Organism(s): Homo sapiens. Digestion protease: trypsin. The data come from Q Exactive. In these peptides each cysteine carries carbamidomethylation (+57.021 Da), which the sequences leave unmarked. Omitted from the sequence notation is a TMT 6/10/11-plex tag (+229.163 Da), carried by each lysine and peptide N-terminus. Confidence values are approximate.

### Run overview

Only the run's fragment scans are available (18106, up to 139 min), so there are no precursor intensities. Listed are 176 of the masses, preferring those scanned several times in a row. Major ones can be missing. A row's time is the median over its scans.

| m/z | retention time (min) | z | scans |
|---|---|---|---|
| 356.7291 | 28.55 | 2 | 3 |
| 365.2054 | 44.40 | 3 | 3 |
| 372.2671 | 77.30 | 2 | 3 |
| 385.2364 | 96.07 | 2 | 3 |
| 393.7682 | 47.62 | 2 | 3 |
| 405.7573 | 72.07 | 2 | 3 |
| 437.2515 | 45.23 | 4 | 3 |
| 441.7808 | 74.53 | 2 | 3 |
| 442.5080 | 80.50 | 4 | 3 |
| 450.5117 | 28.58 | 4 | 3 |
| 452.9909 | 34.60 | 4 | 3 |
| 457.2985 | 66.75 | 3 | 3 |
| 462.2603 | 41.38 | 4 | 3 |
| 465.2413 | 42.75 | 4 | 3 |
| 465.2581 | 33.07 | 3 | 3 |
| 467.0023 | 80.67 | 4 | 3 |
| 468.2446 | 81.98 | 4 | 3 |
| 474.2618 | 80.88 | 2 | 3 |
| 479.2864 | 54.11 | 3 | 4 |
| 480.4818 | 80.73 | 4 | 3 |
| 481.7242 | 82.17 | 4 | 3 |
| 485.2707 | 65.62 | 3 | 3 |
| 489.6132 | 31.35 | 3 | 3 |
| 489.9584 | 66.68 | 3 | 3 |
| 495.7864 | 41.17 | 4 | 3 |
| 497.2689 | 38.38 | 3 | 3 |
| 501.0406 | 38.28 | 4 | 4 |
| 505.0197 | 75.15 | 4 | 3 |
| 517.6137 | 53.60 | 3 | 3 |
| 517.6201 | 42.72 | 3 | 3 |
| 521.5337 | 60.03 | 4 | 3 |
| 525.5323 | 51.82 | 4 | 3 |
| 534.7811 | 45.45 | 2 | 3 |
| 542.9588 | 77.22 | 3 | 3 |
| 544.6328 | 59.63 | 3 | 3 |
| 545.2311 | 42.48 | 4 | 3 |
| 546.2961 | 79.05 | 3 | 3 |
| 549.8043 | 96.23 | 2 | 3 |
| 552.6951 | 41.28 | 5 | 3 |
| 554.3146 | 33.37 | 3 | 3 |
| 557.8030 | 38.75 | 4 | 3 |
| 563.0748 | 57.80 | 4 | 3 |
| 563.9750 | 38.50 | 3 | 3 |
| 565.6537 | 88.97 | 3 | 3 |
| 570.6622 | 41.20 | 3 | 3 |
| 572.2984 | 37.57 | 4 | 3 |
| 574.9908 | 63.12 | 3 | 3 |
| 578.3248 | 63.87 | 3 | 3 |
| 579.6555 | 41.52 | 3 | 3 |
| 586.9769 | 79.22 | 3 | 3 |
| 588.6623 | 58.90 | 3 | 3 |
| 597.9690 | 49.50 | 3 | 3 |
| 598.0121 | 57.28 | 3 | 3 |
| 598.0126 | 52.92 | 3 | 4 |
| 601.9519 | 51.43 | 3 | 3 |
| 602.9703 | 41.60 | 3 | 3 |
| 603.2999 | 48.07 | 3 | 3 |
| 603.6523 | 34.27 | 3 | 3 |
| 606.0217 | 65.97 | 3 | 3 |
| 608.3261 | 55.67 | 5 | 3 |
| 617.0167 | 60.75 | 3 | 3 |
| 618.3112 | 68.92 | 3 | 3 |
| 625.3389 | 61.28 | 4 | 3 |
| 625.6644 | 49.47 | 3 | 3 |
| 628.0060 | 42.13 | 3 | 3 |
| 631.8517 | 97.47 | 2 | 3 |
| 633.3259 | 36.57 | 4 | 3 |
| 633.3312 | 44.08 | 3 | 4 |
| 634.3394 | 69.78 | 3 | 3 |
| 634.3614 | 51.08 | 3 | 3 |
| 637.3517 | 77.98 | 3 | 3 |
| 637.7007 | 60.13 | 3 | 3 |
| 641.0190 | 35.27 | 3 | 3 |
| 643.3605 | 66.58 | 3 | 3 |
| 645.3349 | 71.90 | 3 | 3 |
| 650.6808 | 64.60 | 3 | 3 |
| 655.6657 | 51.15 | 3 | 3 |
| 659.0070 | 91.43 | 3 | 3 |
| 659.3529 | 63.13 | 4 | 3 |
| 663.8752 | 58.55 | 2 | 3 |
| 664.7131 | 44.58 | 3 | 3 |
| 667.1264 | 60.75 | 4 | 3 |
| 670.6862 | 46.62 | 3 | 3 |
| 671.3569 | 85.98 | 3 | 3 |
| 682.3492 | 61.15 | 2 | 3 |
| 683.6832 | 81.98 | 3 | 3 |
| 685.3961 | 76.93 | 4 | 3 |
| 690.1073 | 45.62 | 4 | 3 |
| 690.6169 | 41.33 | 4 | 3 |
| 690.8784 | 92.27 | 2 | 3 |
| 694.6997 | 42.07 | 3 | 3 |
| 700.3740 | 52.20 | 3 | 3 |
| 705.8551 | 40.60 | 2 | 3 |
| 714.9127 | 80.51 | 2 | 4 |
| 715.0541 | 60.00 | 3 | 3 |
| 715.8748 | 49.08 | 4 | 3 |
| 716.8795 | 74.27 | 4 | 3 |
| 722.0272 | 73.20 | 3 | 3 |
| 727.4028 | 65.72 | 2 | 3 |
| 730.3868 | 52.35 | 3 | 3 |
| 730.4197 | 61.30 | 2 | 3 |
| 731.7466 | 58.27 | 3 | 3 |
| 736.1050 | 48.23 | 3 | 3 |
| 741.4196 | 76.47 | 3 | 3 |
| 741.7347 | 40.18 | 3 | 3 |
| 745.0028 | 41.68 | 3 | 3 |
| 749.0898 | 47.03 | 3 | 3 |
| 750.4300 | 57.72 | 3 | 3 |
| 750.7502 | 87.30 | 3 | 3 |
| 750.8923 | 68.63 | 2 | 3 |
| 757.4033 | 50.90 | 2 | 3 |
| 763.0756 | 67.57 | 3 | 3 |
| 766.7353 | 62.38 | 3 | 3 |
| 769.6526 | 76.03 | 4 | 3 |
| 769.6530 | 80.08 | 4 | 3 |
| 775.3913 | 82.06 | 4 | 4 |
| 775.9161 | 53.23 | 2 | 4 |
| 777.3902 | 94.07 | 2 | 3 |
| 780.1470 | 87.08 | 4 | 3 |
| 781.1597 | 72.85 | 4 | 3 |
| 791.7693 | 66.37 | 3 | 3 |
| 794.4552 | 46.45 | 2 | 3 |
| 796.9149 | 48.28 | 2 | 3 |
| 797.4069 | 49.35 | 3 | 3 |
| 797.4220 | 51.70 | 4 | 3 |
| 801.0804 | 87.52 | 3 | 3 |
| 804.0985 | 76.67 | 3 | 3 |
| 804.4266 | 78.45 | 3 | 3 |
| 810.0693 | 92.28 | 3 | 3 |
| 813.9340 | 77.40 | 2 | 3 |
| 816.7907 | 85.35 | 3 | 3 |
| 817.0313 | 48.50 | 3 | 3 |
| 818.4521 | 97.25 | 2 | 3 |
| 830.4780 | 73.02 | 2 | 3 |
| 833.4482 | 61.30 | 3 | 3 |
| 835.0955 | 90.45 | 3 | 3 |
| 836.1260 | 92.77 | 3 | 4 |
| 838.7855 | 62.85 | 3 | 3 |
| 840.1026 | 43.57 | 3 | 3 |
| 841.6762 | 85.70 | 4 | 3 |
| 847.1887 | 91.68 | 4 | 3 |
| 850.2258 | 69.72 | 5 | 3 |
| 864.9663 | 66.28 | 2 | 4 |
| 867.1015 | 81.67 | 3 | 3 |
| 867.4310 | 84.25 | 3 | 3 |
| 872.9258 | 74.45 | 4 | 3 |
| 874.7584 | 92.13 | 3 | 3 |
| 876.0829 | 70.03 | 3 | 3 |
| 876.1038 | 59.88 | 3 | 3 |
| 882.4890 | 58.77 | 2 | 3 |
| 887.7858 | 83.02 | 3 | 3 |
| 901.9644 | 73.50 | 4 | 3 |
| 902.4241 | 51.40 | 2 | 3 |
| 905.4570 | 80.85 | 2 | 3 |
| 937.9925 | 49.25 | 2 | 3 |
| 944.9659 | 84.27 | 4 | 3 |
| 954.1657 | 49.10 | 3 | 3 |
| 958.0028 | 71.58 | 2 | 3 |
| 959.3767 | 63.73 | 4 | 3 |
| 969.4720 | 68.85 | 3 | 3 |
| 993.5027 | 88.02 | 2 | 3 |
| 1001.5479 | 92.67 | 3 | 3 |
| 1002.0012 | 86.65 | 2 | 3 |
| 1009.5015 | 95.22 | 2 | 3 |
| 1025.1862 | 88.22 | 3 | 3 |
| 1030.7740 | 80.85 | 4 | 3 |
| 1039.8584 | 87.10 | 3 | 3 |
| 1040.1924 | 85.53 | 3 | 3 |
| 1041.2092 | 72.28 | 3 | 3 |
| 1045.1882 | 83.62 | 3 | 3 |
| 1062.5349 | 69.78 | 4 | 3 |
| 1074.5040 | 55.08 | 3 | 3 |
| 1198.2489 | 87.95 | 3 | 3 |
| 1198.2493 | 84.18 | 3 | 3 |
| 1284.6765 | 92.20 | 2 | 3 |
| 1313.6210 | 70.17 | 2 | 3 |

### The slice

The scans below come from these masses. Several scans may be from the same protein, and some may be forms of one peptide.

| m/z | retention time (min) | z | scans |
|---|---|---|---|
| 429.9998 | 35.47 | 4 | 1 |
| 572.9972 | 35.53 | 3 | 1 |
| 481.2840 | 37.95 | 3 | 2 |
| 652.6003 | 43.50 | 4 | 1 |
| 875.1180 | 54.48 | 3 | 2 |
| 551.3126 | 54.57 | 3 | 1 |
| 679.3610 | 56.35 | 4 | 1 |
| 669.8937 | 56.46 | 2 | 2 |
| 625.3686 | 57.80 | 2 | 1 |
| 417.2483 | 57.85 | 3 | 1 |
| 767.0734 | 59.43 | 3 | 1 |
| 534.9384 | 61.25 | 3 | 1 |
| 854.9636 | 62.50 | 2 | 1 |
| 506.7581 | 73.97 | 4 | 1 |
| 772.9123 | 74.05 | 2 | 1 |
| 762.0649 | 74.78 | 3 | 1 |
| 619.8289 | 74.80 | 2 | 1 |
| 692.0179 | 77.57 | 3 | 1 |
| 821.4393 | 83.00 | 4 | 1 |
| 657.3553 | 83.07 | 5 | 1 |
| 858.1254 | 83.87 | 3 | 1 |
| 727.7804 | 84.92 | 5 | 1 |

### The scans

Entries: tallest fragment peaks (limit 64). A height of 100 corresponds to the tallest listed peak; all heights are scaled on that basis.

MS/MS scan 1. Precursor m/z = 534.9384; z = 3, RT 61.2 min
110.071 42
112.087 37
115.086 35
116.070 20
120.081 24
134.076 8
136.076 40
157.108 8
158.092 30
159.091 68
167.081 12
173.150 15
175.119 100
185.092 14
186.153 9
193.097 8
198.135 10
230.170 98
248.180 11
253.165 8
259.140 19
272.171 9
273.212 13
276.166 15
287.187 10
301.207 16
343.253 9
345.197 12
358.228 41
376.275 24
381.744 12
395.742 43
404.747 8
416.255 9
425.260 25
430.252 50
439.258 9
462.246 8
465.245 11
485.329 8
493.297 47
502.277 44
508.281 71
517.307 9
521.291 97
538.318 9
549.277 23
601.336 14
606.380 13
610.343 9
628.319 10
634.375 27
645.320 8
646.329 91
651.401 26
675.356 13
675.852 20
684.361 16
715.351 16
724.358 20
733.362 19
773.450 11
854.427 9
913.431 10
Potential peptides:
1) AGYLRS[+79.9663]PSWTR [99%]
Fragment matches: 112.087 is R-NH3 immonium | 136.076 is Y immonium | 157.108 is y1-H2O | 158.092 is y1-NH3 | 159.091 is W immonium | 167.081 is internal-PS-H2O | 175.119 is y1 | 185.092 is internal-PS | 230.170 is whole tag | 259.140 is y2-NH3 | 273.212 is a1 | 276.166 is y2 | 301.207 is b1 | 358.228 is b2 | 395.742 is b5(2+) | 430.252 is b6-H3PO4(2+) | 462.246 is y3 | 493.297 is a3 | 502.277 is precursor-H3PO4(3+) | 521.291 is b3 | 549.277 is y4 | 606.380 is a4 | 628.319 is y5-H2O | 634.375 is b4 | 646.329 is y5 | 715.351 is y6-H3PO4 | 773.450 is b5-NH3

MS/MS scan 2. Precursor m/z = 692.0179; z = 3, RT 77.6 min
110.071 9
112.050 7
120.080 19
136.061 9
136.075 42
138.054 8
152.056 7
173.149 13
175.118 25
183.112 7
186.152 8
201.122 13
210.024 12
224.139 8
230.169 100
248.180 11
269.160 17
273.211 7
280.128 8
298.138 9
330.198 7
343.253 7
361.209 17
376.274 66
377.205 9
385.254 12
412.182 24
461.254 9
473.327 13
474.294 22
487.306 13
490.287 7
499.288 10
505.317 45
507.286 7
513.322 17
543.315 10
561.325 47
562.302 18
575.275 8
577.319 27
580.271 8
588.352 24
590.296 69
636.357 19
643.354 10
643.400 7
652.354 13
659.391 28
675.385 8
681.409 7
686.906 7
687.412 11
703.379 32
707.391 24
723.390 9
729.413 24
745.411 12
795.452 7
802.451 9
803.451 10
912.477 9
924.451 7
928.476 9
Potential peptides:
1) MLSPANS[+79.9663]LDIAM[+15.9949]EK [98%]
Fragment matches: 230.169 is whole tag | 361.209 is b1 | 376.274 is y1 | 474.294 is b2 | 487.306 is y2-H2O | 505.317 is y2 | 543.315 is b3-H2O | 561.325 is b3 | 588.352 is y3-CH4SO | 652.354 is y3 | 659.391 is y4-CH4SO | 723.390 is y4 | 729.413 is b5 | 912.477 is b7-H3PO4

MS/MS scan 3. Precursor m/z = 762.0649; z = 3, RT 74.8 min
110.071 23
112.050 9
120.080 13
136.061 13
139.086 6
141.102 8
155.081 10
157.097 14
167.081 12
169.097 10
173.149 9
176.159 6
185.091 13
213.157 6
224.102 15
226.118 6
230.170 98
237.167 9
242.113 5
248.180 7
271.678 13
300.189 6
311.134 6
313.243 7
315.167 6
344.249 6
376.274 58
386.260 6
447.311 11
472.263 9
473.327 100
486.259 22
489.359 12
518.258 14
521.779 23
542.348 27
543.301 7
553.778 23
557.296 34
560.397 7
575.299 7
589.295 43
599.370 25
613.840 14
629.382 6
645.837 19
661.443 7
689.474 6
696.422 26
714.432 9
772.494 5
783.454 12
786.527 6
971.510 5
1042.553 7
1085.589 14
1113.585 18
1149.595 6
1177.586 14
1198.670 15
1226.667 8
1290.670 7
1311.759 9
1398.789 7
Potential peptides:
1) RPM[+15.9949]EFEAALLSPGS[+79.9663]PK [95%]
Fragment matches: 120.080 is F immonium | 155.081 is internal-PG | 157.097 is internal-SP-CO | 167.081 is internal-SP-H2O | 185.091 is internal-SP | 224.102 is internal-SPG-H2O | 230.170 is whole tag | 237.167 is y2(2+) | 242.113 is internal-SPG | 271.678 is y3-H3PO4(2+) | 300.189 is y4-H3PO4(2+) | 376.274 is y1 | 473.327 is y2 | 518.258 is b6(2+) | 542.348 is y3-H3PO4 | 553.778 is b7(2+) | 589.295 is b8(2+) | 599.370 is y4-H3PO4 | 645.837 is b9(2+) | 696.422 is y5-H3PO4 | 783.454 is y6-H3PO4 | 971.510 is b6-CH4SO | 1042.553 is b7-CH4SO | 1113.585 is b8-CH4SO | 1149.595 is a8 | 1177.586 is b8 | 1226.667 is b9-CH4SO | 1290.670 is b9

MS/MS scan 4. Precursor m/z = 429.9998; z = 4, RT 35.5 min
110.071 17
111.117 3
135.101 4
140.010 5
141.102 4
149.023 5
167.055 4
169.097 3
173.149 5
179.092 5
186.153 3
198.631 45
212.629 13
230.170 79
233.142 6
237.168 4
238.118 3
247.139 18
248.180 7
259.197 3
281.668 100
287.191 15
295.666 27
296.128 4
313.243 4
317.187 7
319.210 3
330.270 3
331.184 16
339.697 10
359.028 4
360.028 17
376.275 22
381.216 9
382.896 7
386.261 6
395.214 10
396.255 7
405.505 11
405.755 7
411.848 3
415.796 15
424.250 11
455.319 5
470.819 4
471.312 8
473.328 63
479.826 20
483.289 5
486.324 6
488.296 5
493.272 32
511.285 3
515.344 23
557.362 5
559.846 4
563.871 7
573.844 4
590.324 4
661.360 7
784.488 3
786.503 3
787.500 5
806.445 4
Potential peptides:
1) GHS[+79.9663]PAQKPK [99%]
Fragment matches: 110.071 is H immonium | 141.102 is internal-PA-CO | 169.097 is internal-PA | 212.629 is b2(2+) | 230.170 is whole tag | 237.168 is y2(2+) | 247.139 is b3-H3PO4(2+) | 259.197 is a1 | 287.191 is b1 | 295.666 is b4-H3PO4(2+) | 296.128 is b3(2+) | 331.184 is b5-H3PO4(2+) | 376.275 is y1 | 395.214 is b6-H3PO4(2+) | 396.255 is a2 | 405.505 is precursor-H3PO4(4+) | 405.755 is precursor-H3PO4(4+) M+1 | 415.796 is y3(2+) | 424.250 is b2 | 455.319 is y2-H2O | 471.312 is y4-NH3(2+) | 473.328 is y2 | 479.826 is y4(2+) | 486.324 is internal-QK | 493.272 is b3-H3PO4 | 515.344 is y5(2+) | 557.362 is internal-AQK | 563.871 is y6(2+) | 573.844 is b7-H3PO4(2+) | 590.324 is b4-H3PO4 | 661.360 is b5-H3PO4

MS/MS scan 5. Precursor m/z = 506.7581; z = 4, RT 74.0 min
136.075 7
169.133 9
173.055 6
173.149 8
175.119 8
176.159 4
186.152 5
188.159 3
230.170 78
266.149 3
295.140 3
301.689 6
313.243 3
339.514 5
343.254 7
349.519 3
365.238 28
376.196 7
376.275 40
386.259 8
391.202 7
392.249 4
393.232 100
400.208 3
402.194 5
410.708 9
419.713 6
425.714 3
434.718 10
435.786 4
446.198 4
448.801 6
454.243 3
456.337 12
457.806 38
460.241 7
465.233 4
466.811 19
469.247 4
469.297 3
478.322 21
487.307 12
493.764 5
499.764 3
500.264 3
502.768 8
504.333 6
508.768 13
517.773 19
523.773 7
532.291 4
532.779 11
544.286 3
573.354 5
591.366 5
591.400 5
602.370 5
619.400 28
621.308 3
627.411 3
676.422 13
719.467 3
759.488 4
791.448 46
Potential peptides: unknown

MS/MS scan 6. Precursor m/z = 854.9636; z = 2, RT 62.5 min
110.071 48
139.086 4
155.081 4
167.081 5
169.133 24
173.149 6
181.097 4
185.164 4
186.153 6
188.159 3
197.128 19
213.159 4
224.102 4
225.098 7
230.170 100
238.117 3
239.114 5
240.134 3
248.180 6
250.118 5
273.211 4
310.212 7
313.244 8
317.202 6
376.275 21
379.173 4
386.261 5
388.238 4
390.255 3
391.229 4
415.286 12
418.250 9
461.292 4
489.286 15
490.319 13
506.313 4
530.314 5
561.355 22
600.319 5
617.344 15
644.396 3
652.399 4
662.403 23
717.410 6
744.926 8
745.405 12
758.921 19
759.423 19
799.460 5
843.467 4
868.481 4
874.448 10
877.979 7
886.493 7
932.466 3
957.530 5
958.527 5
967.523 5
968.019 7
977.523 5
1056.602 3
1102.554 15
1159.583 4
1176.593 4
Potential peptides:
1) TSAQAASSQSANK [98%]
Fragment matches: 230.170 is whole tag | 376.275 is y1 | 390.255 is a2 | 418.250 is b2 | 461.292 is a3 | 489.286 is b3 | 490.319 is y2 | 561.355 is y3 | 600.319 is b4-NH3 | 617.344 is b4 | 759.423 is b6

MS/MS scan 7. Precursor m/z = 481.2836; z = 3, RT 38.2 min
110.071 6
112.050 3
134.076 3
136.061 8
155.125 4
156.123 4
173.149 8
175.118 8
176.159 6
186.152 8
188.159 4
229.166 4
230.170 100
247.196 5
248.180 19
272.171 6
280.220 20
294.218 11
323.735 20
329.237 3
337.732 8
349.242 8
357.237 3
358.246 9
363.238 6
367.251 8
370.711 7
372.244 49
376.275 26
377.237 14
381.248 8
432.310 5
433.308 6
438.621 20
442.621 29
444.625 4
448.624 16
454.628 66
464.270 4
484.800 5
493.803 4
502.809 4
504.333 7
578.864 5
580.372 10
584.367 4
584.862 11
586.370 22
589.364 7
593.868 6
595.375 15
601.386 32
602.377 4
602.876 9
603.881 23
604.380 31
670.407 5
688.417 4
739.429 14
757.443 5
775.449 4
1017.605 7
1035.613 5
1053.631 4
Potential peptides:
1) KSS[+79.9663]AGPK [85%]
2) KS[+79.9663]SAGPK [5%]
The doubt is over which residue is modified.
Fragment matches (top candidate): 230.170 is whole tag | 294.218 is b1(2+) | 337.732 is b2(2+) | 372.244 is b3-H3PO4(2+) | 376.275 is y1 | 448.624 is precursor-H3PO4(3+) | 484.800 is b6-H3PO4(2+) | 584.367 is y4-NH3 | 601.386 is y4 | 670.407 is y5-H3PO4 | 757.443 is y6-H3PO4

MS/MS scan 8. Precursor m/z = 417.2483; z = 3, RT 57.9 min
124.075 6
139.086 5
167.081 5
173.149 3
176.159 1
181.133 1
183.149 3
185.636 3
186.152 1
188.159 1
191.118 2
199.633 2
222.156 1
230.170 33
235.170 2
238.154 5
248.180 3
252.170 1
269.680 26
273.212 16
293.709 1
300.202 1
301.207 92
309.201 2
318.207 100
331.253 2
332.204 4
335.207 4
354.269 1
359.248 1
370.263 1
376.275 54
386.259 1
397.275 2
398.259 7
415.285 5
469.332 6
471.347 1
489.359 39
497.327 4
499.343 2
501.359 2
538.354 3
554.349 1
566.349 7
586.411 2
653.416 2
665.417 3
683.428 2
Potential peptides:
1) APVS[+79.9663]PLK [99%]
Fragment matches: 230.170 is whole tag | 273.212 is a1 | 293.709 is y3(2+) | 301.207 is b1 | 359.248 is y1-NH3 | 370.263 is a2 | 376.275 is y1 | 398.259 is b2 | 469.332 is a3 | 471.347 is y2-H2O | 489.359 is y2 | 497.327 is b3 | 566.349 is b4-H3PO4 | 586.411 is y3

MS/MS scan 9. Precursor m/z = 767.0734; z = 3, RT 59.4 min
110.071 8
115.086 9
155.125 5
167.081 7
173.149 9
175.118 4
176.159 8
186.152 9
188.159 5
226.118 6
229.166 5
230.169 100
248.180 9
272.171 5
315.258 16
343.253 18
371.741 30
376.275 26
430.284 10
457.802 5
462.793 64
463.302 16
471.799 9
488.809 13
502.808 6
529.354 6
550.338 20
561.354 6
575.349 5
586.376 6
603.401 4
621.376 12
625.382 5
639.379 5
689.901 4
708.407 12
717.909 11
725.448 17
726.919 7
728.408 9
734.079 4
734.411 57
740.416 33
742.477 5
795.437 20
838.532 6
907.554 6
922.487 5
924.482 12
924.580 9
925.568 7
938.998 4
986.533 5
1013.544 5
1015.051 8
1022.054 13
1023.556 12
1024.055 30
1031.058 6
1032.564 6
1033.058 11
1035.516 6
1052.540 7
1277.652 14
Potential peptides:
1) ISVGRLS[+79.9663]PQQESSASSK [99%]
Fragment matches: 226.118 is internal-PQ | 230.169 is whole tag | 315.258 is a1 | 343.253 is b1 | 371.741 is b5(2+) | 376.275 is y1 | 430.284 is b2 | 462.793 is b7-H3PO4(2+) | 463.302 is y2 | 529.354 is b3 | 550.338 is y3 | 575.349 is b9-H3PO4(2+) | 586.376 is b4 | 621.376 is y4 | 639.379 is b10-H3PO4(2+) | 708.407 is y5 | 725.448 is b5-NH3 | 734.411 is precursor-H3PO4(3+) | 742.477 is b5 | 795.437 is y6 | 838.532 is b6-NH3 | 924.482 is y7 | 924.580 is b7-H3PO4 | 1035.516 is y8-NH3 | 1052.540 is y8 | 1277.652 is y10

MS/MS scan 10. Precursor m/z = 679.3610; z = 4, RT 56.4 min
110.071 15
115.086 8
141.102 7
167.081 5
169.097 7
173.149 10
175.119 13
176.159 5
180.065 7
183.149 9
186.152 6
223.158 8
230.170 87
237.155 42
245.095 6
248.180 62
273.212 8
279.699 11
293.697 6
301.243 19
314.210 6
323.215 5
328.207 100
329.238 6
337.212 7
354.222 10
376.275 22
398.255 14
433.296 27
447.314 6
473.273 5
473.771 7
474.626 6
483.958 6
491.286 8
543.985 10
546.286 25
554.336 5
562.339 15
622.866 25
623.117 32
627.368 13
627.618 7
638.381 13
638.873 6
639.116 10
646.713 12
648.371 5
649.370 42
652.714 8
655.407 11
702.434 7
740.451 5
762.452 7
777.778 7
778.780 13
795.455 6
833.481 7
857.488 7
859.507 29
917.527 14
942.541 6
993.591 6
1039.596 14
Potential peptides:
1) SRLS[+79.9663]PAGEM[+15.9949]KPM[+15.9949]PLSEGK [99%]
Fragment matches: 230.170 is whole tag | 237.155 is b2(2+) | 293.697 is b3(2+) | 328.207 is b4-H3PO4(2+) | 376.275 is y1 | 433.296 is y2 | 562.339 is y3 | 649.370 is y4 | 655.407 is b4-H3PO4 | 762.452 is y5 | 859.507 is y6 | 942.541 is y7-CH4SO | 1039.596 is y8-CH4SO

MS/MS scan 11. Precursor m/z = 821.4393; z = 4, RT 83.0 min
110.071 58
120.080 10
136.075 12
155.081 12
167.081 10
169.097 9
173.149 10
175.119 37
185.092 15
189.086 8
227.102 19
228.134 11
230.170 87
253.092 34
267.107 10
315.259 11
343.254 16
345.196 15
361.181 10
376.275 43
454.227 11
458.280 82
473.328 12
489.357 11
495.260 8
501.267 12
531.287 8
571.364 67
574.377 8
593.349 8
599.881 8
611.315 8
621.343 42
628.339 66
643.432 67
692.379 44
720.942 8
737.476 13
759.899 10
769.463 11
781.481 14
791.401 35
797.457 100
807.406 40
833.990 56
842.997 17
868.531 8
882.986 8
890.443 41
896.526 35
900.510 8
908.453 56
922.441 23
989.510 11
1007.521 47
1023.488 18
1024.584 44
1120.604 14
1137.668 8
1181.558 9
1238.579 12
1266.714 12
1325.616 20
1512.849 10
Potential peptides:
1) IDLPEVQIEHDPELEKES[+79.9663]PGLK [99%]
Fragment matches: 110.071 is H immonium | 155.081 is internal-PG | 227.102 is internal-PE | 228.134 is internal-VQ | 230.170 is whole tag | 253.092 is internal-HD | 267.107 is internal-EH | 315.259 is a1 | 343.254 is b1 | 376.275 is y1 | 454.227 is internal-PEVQ | 458.280 is b2 | 489.357 is y2 | 571.364 is b3 | 599.881 is y7-H3PO4(2+) | 643.432 is y4 | 720.942 is y9-H3PO4(2+) | 759.899 is b11(2+) | 769.463 is a5 | 797.457 is b5 | 833.990 is y11-H3PO4(2+) | 868.531 is a6 | 882.986 is y11(2+) | 896.526 is b6 | 922.441 is y6-NH3 | 1024.584 is b7 | 1137.668 is b8 | 1266.714 is b9

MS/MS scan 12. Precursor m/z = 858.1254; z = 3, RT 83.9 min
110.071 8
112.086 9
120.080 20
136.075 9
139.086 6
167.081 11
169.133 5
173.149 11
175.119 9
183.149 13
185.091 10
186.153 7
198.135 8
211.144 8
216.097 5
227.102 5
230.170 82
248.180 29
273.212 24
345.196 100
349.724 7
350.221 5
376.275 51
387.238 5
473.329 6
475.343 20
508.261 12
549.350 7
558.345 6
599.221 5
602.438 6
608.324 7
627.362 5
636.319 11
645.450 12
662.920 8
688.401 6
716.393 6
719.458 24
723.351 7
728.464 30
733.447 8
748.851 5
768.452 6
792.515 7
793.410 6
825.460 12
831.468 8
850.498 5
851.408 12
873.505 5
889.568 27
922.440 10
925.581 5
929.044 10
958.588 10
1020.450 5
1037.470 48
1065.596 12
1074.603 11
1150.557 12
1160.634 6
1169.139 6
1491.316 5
Potential peptides:
1) N[+0.9840]Y[+79.9663]QSQADIPIRSPFGIVK [60%]
2) NYQSQADIPIRS[+79.9663]PFGIVK with an M+1 precursor [25%]
Fragment matches (top candidate): 112.086 is R-NH3 immonium | 120.080 is F immonium | 136.075 is Y immonium | 230.170 is whole tag | 345.196 is b1 | 376.275 is y1 | 475.343 is y2 | 558.345 is y8-NH3(2+) | 645.450 is y4 | 662.920 is y10-H2O(2+) | 719.458 is y11-H2O(2+) | 728.464 is y11(2+) | 792.515 is y5 | 825.460 is precursor-H3PO4(3+) | 889.568 is y6 | 929.044 is y15(2+) | 958.588 is y7-H2O

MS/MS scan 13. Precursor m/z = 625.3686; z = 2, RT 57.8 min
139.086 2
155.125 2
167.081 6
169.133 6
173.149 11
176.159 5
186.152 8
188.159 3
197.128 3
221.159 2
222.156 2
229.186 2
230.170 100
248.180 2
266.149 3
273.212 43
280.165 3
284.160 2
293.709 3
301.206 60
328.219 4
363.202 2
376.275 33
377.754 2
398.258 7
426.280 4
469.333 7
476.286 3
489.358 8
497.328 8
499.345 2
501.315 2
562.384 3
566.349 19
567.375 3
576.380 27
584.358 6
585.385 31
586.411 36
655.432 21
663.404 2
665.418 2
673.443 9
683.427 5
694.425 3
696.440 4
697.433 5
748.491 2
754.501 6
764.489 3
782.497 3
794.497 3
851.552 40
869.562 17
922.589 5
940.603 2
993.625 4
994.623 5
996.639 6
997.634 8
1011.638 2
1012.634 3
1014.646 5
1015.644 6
Same neutral mass as scan 8, at another charge and at about the same time. Shared peaks include that scan's b1, b2, b3, y1, y2 and y3.
Potential peptides:
1) APVS[+79.9663]PLK [99%]
Fragment matches: 169.133 is internal-PV-CO | 197.128 is internal-PV | 230.170 is whole tag | 273.212 is a1 | 301.206 is b1 | 328.219 is y4-H3PO4(2+) | 376.275 is y1 | 377.754 is y5-H3PO4(2+) | 398.258 is b2 | 426.280 is y6-H3PO4(2+) | 469.333 is a3 | 489.358 is y2 | 497.328 is b3 | 566.349 is b4-H3PO4 | 576.380 is precursor-H3PO4(2+) | 586.411 is y3 | 655.432 is y4-H3PO4 | 663.404 is b5-H3PO4 | 754.501 is y5-H3PO4 | 851.552 is y6-H3PO4

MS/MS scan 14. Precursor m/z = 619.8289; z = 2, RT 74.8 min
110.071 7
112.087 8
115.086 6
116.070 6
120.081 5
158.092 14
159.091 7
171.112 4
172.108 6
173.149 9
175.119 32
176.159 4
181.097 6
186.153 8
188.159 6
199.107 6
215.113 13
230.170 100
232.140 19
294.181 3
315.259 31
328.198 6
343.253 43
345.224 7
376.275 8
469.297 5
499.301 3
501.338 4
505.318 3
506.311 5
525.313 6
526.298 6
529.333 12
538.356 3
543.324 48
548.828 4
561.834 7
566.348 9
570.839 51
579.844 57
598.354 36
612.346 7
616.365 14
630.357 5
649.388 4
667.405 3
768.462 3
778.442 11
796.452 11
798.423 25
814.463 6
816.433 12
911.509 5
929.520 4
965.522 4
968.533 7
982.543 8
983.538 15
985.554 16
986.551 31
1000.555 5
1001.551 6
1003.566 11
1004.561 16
Potential peptides:
1) IWS[+79.9663]PTIGR [99%]
Fragment matches: 112.087 is R-NH3 immonium | 158.092 is y1-NH3 | 159.091 is W immonium | 171.112 is internal-IG | 175.119 is y1 | 181.097 is internal-PT-H2O | 199.107 is internal-PT | 215.113 is y2-NH3 | 230.170 is whole tag | 232.140 is y2 | 315.259 is a1 | 328.198 is y3-NH3 | 343.253 is b1 | 345.224 is y3 | 501.338 is a2 | 525.313 is y5-H2O | 526.298 is y5-NH3 | 529.333 is b2 | 543.324 is y5 | 570.839 is precursor-H3PO4(2+) | 598.354 is b3-H3PO4 | 612.346 is y6-H3PO4 | 796.452 is b5-H3PO4 | 798.423 is y7-H3PO4

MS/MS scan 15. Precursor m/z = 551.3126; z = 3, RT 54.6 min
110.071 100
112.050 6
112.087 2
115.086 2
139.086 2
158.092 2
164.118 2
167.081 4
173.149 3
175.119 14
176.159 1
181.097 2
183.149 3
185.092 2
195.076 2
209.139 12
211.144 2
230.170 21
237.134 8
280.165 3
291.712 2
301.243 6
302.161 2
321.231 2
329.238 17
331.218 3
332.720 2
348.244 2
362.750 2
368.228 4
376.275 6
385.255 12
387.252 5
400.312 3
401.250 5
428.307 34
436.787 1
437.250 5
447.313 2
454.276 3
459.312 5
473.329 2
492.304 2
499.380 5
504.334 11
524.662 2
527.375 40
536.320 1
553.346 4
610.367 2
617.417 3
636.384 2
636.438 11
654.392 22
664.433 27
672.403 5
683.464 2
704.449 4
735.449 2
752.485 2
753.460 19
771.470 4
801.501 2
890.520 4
Potential peptides:
1) VVVHHVTVS[+79.9663]PLR [95%]
Fragment matches: 110.071 is H immonium | 112.087 is R-NH3 immonium | 158.092 is y1-NH3 | 175.119 is y1 | 183.149 is internal-PL-CO | 209.139 is internal-VH-CO | 211.144 is internal-PL | 230.170 is whole tag | 237.134 is internal-VH | 301.243 is a1 | 329.238 is b1 | 332.720 is b4(2+) | 368.228 is y3-NH3 | 385.255 is y3 | 400.312 is a2 | 401.250 is b5(2+) | 428.307 is b2 | 437.250 is internal-HVTV | 454.276 is y4-H3PO4 | 492.304 is b7-H2O(2+) | 499.380 is a3 | 527.375 is b3 | 553.346 is y5-H3PO4 | 636.438 is a4 | 654.392 is y6-H3PO4 | 664.433 is b4 | 753.460 is y7-H3PO4 | 890.520 is y8-H3PO4

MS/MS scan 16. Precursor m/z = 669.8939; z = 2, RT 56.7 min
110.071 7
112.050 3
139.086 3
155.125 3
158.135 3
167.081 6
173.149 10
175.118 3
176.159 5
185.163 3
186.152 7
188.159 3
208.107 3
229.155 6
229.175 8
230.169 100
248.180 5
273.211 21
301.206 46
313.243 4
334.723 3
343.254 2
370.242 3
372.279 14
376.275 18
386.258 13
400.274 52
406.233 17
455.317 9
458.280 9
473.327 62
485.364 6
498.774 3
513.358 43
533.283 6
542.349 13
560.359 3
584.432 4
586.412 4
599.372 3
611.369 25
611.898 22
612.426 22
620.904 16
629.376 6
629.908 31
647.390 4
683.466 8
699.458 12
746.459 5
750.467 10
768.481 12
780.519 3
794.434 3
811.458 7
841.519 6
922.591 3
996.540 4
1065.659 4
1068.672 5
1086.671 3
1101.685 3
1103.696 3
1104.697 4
Potential peptides:
1) AVIVSS[+79.9663]PK [98%]
Fragment matches: 230.169 is whole tag | 273.211 is a1 | 301.206 is b1 | 372.279 is a2 | 376.275 is y1 | 400.274 is b2 | 455.317 is y2-H2O | 473.327 is y2 | 485.364 is a3 | 513.358 is b3 | 542.349 is y3-H3PO4 | 584.432 is a4 | 612.426 is b4 | 620.904 is precursor-H3PO4(2+) | 629.376 is y4-H3PO4 | 699.458 is b5 | 768.481 is b6-H3PO4

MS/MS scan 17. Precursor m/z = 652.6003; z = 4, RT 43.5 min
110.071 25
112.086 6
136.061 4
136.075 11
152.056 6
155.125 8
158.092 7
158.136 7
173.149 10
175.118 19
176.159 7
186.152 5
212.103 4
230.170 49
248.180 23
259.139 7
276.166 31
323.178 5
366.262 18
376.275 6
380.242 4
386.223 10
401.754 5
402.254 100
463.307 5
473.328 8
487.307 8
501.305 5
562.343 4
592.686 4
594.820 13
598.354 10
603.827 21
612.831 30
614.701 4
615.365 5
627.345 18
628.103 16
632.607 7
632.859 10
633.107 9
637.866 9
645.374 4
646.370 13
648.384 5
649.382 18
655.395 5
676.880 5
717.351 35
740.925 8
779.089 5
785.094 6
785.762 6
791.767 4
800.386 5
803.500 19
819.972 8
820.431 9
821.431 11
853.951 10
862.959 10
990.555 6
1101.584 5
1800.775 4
Potential peptides:
1) TKDPTHDVKT[+79.9663]PNTETR [99%]
Fragment matches: 110.071 is H immonium | 112.086 is R-NH3 immonium | 158.092 is y1-NH3 | 175.118 is y1 | 230.170 is whole tag | 259.139 is y2-NH3 | 276.166 is y2 | 402.254 is b3(2+) | 501.305 is b5(2+) | 627.345 is b7(2+) | 628.103 is precursor-H3PO4(4+) | 676.880 is b8(2+) | 717.351 is y6 | 800.386 is y7-H3PO4 | 803.500 is b3 | 853.951 is y13-H3PO4(2+)

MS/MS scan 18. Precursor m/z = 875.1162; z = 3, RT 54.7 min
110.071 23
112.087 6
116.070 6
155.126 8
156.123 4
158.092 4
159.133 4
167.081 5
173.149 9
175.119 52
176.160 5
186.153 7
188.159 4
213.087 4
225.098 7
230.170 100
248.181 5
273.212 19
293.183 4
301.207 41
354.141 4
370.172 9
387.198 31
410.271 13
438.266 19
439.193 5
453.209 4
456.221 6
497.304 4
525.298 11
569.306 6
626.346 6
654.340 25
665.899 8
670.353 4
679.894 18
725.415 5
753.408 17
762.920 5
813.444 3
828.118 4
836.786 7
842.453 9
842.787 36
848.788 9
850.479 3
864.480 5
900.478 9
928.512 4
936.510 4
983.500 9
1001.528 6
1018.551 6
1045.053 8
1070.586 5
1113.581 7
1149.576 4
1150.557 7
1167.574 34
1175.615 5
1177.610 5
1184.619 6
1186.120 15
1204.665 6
Potential peptides:
1) AHSEVFTKPSGQQTLS[+79.9663]PDR [99%]
Fragment matches: 110.071 is H immonium | 112.087 is R-NH3 immonium | 158.092 is y1-NH3 | 175.119 is y1 | 213.087 is internal-PD | 225.098 is internal-HS | 230.170 is whole tag | 273.212 is a1 | 301.207 is b1 | 354.141 is internal-HSE | 370.172 is y3-NH3 | 387.198 is y3 | 410.271 is a2 | 438.266 is b2 | 453.209 is internal-HSEV | 456.221 is y4-H3PO4 | 497.304 is a3 | 525.298 is b3 | 569.306 is y5-H3PO4 | 626.346 is a4 | 654.340 is b4 | 670.353 is y6-H3PO4 | 679.894 is b8(2+) | 725.415 is a5 | 753.408 is b5 | 813.444 is y13-H3PO4(2+) | 842.453 is precursor-H3PO4(3+) | 864.480 is b12(2+) | 900.478 is b6 | 928.512 is b13(2+) | 936.510 is y15-H3PO4(2+) | 1001.528 is b7 | 1167.574 is y11-H3PO4

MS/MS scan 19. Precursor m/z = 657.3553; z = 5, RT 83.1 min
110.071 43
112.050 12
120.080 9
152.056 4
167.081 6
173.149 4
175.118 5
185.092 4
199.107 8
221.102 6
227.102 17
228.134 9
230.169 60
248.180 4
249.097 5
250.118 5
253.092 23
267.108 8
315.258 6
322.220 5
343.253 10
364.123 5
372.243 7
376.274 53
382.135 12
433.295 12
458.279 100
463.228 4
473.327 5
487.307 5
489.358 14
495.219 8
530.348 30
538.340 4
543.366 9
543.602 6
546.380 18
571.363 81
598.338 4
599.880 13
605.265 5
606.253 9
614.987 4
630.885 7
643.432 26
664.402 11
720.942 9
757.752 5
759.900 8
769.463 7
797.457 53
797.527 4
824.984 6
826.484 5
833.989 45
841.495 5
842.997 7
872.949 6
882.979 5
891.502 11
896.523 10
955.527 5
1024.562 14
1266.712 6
The same neutral mass as scan 11, in a different charge state and at about the same time. The peaks in common include that scan's b5, b6, b9, b11(2+), y1, y2, y4 and y11(2+).
Potential peptides:
1) IDLPEVQIEHDPELEKES[+79.9663]PGLK [99%]
Fragment matches: 110.071 is H immonium | 199.107 is internal-PE-CO | 227.102 is internal-PE | 228.134 is internal-VQ | 230.169 is whole tag | 249.097 is internal-EH-H2O | 253.092 is internal-HD | 267.108 is internal-EH | 315.258 is a1 | 322.220 is y4(2+) | 343.253 is b1 | 364.123 is internal-EHD-H2O | 376.274 is y1 | 382.135 is internal-EHD | 458.279 is b2 | 487.307 is internal-EK | 489.358 is y2 | 495.219 is internal-IEHD | 543.366 is a3 | 546.380 is y3 | 571.363 is b3 | 599.880 is y7-H3PO4(2+) | 643.432 is y4 | 664.402 is y8-H3PO4(2+) | 720.942 is y9-H3PO4(2+) | 759.900 is b11(2+) | 769.463 is a5 | 797.457 is b5 | 826.484 is internal-PELEK | 833.989 is y11-H3PO4(2+) | 841.495 is y6-H3PO4 | 872.949 is b13(2+) | 882.979 is y11(2+) | 891.502 is y12-H3PO4(2+) | 896.523 is b6 | 955.527 is internal-PELEKE | 1024.562 is y14-H3PO4(2+) | 1266.712 is b9

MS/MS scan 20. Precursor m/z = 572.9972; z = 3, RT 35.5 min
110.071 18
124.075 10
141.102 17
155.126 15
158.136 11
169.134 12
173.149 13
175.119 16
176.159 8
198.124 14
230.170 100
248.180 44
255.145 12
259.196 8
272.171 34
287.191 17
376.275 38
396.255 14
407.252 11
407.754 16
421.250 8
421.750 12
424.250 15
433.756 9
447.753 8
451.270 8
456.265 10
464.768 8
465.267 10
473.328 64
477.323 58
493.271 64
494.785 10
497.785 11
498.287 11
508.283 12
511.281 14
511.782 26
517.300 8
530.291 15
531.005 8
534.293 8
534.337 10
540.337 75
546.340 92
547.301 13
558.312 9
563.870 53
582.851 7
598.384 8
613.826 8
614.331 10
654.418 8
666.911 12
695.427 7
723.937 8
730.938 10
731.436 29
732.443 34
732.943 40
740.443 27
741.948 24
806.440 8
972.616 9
The same neutral mass as scan 4, at another charge and at about the same time. The peaks in common include scan 4's b1, b2, y1, y2 and y6(2+).
Potential peptides:
1) GHS[+79.9663]PAQKPK [99%]
Fragment matches: 110.071 is H immonium | 230.170 is whole tag | 259.196 is a1 | 287.191 is b1 | 376.275 is y1 | 396.255 is a2 | 424.250 is b2 | 473.328 is y2 | 493.271 is b3-H3PO4 | 540.337 is precursor-H3PO4(3+) | 563.870 is y6(2+) | 598.384 is y7-H3PO4(2+) | 613.826 is b7-H2O(2+) | 614.331 is b7-H2O(2+) M+1 | 666.911 is y8-H3PO4(2+)

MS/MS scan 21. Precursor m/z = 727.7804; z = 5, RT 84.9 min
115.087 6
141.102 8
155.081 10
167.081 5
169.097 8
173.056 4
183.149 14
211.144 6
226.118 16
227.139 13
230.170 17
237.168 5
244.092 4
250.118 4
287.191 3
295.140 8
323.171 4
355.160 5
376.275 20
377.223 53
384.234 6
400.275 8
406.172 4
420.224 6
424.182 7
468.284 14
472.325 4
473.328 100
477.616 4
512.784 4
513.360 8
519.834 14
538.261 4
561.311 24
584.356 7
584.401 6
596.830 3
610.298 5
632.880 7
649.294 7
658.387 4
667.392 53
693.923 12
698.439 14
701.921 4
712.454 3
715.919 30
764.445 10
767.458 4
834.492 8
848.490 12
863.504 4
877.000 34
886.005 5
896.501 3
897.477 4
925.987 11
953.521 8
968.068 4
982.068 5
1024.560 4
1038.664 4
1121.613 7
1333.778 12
Potential peptides:
1) GLLAQGLRPES[+79.9663]PPPAGPLLNGAPAGES[+79.9663]PQPK [99%]
Fragment matches: 141.102 is internal-PA-CO | 155.081 is internal-GP | 169.097 is internal-PA | 183.149 is internal-PL-CO | 211.144 is internal-PL | 226.118 is internal-PQ | 230.170 is whole tag | 237.168 is y2(2+) | 287.191 is b1 | 323.171 is internal-PQP | 355.160 is internal-PAGE | 376.275 is y1 | 384.234 is y5-H3PO4(2+) | 400.275 is b2 | 420.224 is internal-PPPAG | 473.328 is y2 | 512.784 is y8-H3PO4(2+) | 513.360 is b3 | 519.834 is b8(2+) | 561.311 is y9-H3PO4(2+) | 584.356 is y3-NH3 | 584.401 is b4 | 596.830 is y10-H3PO4(2+) | 610.298 is y9(2+) | 632.880 is b10(2+) | 667.392 is b11-H3PO4(2+) | 698.439 is y4 | 712.454 is b5 | 715.919 is b12-H3PO4(2+) | 764.445 is b13-H3PO4(2+) | 767.458 is y5-H3PO4 | 848.490 is b15-H3PO4(2+) | 877.000 is b16-H3PO4(2+) | 896.501 is y6-H3PO4 | 897.477 is b15(2+) | 925.987 is b16(2+) | 953.521 is y7-H3PO4 | 982.068 is b18-H3PO4(2+) | 1024.560 is y8-H3PO4 | 1038.664 is b8 | 1121.613 is y9-H3PO4 | 1333.778 is b11-H3PO4

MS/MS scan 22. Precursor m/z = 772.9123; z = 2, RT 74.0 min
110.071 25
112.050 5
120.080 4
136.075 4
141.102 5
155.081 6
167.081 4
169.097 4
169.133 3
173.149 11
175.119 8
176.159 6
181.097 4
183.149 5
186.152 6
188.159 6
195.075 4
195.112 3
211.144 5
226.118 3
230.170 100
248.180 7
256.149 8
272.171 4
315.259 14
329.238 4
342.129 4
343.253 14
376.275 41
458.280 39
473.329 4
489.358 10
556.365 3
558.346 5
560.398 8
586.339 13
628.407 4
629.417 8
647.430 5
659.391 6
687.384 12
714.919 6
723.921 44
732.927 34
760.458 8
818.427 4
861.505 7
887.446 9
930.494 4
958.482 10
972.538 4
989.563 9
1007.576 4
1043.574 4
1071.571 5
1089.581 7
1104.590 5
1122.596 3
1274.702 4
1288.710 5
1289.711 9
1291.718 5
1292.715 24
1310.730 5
Potential peptides:
1) LDQTMS[+79.9663]ALK [99%]
Fragment matches: 230.170 is whole tag | 315.259 is a1 | 343.253 is b1 | 376.275 is y1 | 458.280 is b2 | 489.358 is y2 | 558.346 is a3 | 560.398 is y3 | 586.339 is b3 | 629.417 is y4-H3PO4 | 659.391 is a4 | 687.384 is b4 | 723.921 is precursor-H3PO4(2+) | 760.458 is y5-H3PO4 | 818.427 is b5 | 861.505 is y6-H3PO4 | 887.446 is b6-H3PO4 | 958.482 is b7-H3PO4 | 989.563 is y7-H3PO4 | 1071.571 is b8-H3PO4 | 1104.590 is y8-H3PO4

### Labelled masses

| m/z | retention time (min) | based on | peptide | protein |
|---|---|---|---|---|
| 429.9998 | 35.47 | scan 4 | GHS[+79.9663]PAQKPK | ZNF638 |
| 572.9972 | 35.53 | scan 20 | GHS[+79.9663]PAQKPK | ZNF638 |
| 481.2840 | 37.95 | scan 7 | KSS[+79.9663]AGPK (site uncertain) | API5 |
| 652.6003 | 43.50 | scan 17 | TKDPTHDVKT[+79.9663]PNTETR | CKAP2 |
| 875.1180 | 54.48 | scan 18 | AHSEVFTKPSGQQTLS[+79.9663]PDR | HIVEP1 |
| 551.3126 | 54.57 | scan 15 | VVVHHVTVS[+79.9663]PLR | HIVEP1 |
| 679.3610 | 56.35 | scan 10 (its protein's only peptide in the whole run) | SRLS[+79.9663]PAGEM[+15.9949]KPM[+15.9949]PLSEGK | BCL2L13 (rests on one peptide) |
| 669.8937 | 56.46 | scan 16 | AVIVSS[+79.9663]PK | ZNF638 |
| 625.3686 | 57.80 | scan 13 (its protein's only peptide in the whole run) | APVS[+79.9663]PLK | RPS6KB2 (rests on one peptide) |
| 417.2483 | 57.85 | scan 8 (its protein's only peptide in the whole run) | APVS[+79.9663]PLK | RPS6KB2 (rests on one peptide) |
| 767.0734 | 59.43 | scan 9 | ISVGRLS[+79.9663]PQQESSASSK | HIVEP1 |
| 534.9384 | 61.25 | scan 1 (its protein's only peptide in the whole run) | AGYLRS[+79.9663]PSWTR | DBNDD1 (rests on one peptide) |
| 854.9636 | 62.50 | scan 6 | TSAQAASSQSANK | TMEM131 |
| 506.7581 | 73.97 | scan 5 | no label | - |
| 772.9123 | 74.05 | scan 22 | LDQTMS[+79.9663]ALK | SLAIN2 |
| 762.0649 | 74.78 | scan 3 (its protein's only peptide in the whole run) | RPM[+15.9949]EFEAALLSPGS[+79.9663]PK | AKIRIN1 (rests on one peptide) |
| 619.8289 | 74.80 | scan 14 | IWS[+79.9663]PTIGR | TMEM131 |
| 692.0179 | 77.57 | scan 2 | MLSPANS[+79.9663]LDIAM[+15.9949]EK | HIVEP1 |
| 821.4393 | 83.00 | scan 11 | IDLPEVQIEHDPELEKES[+79.9663]PGLK | ZNF638 |
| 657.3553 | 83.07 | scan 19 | IDLPEVQIEHDPELEKES[+79.9663]PGLK | ZNF638 |
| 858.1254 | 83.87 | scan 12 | N[+0.9840]Y[+79.9663]QSQADIPIRSPFGIVK (modification uncertain) | ZNF638 |
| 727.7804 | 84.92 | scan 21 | GLLAQGLRPES[+79.9663]PPPAGPLLNGAPAGES[+79.9663]PQPK | NIBAN2 |

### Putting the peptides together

- Scans 2, 9, 15 and 18: 4 peptides of Zinc finger protein 40 (HIVEP1, P15822). These scans cover residues 563-574, 1729-1745, 1747-1760 and 2667-2685 of its 2718 residues.
- Scans 4, 11, 12, 16, 19 and 20: 4 peptides of Zinc finger protein 638 (ZNF638, Q14966). These scans cover residues 372-389, 603-611, 1083-1104 and 1396-1403 of its 1978 residues.
- Scans 6 and 14: 2 peptides of Transmembrane protein 131 (TMEM131, Q92545). These scans cover residues 1247-1259 and 1861-1868 of its 1883 residues.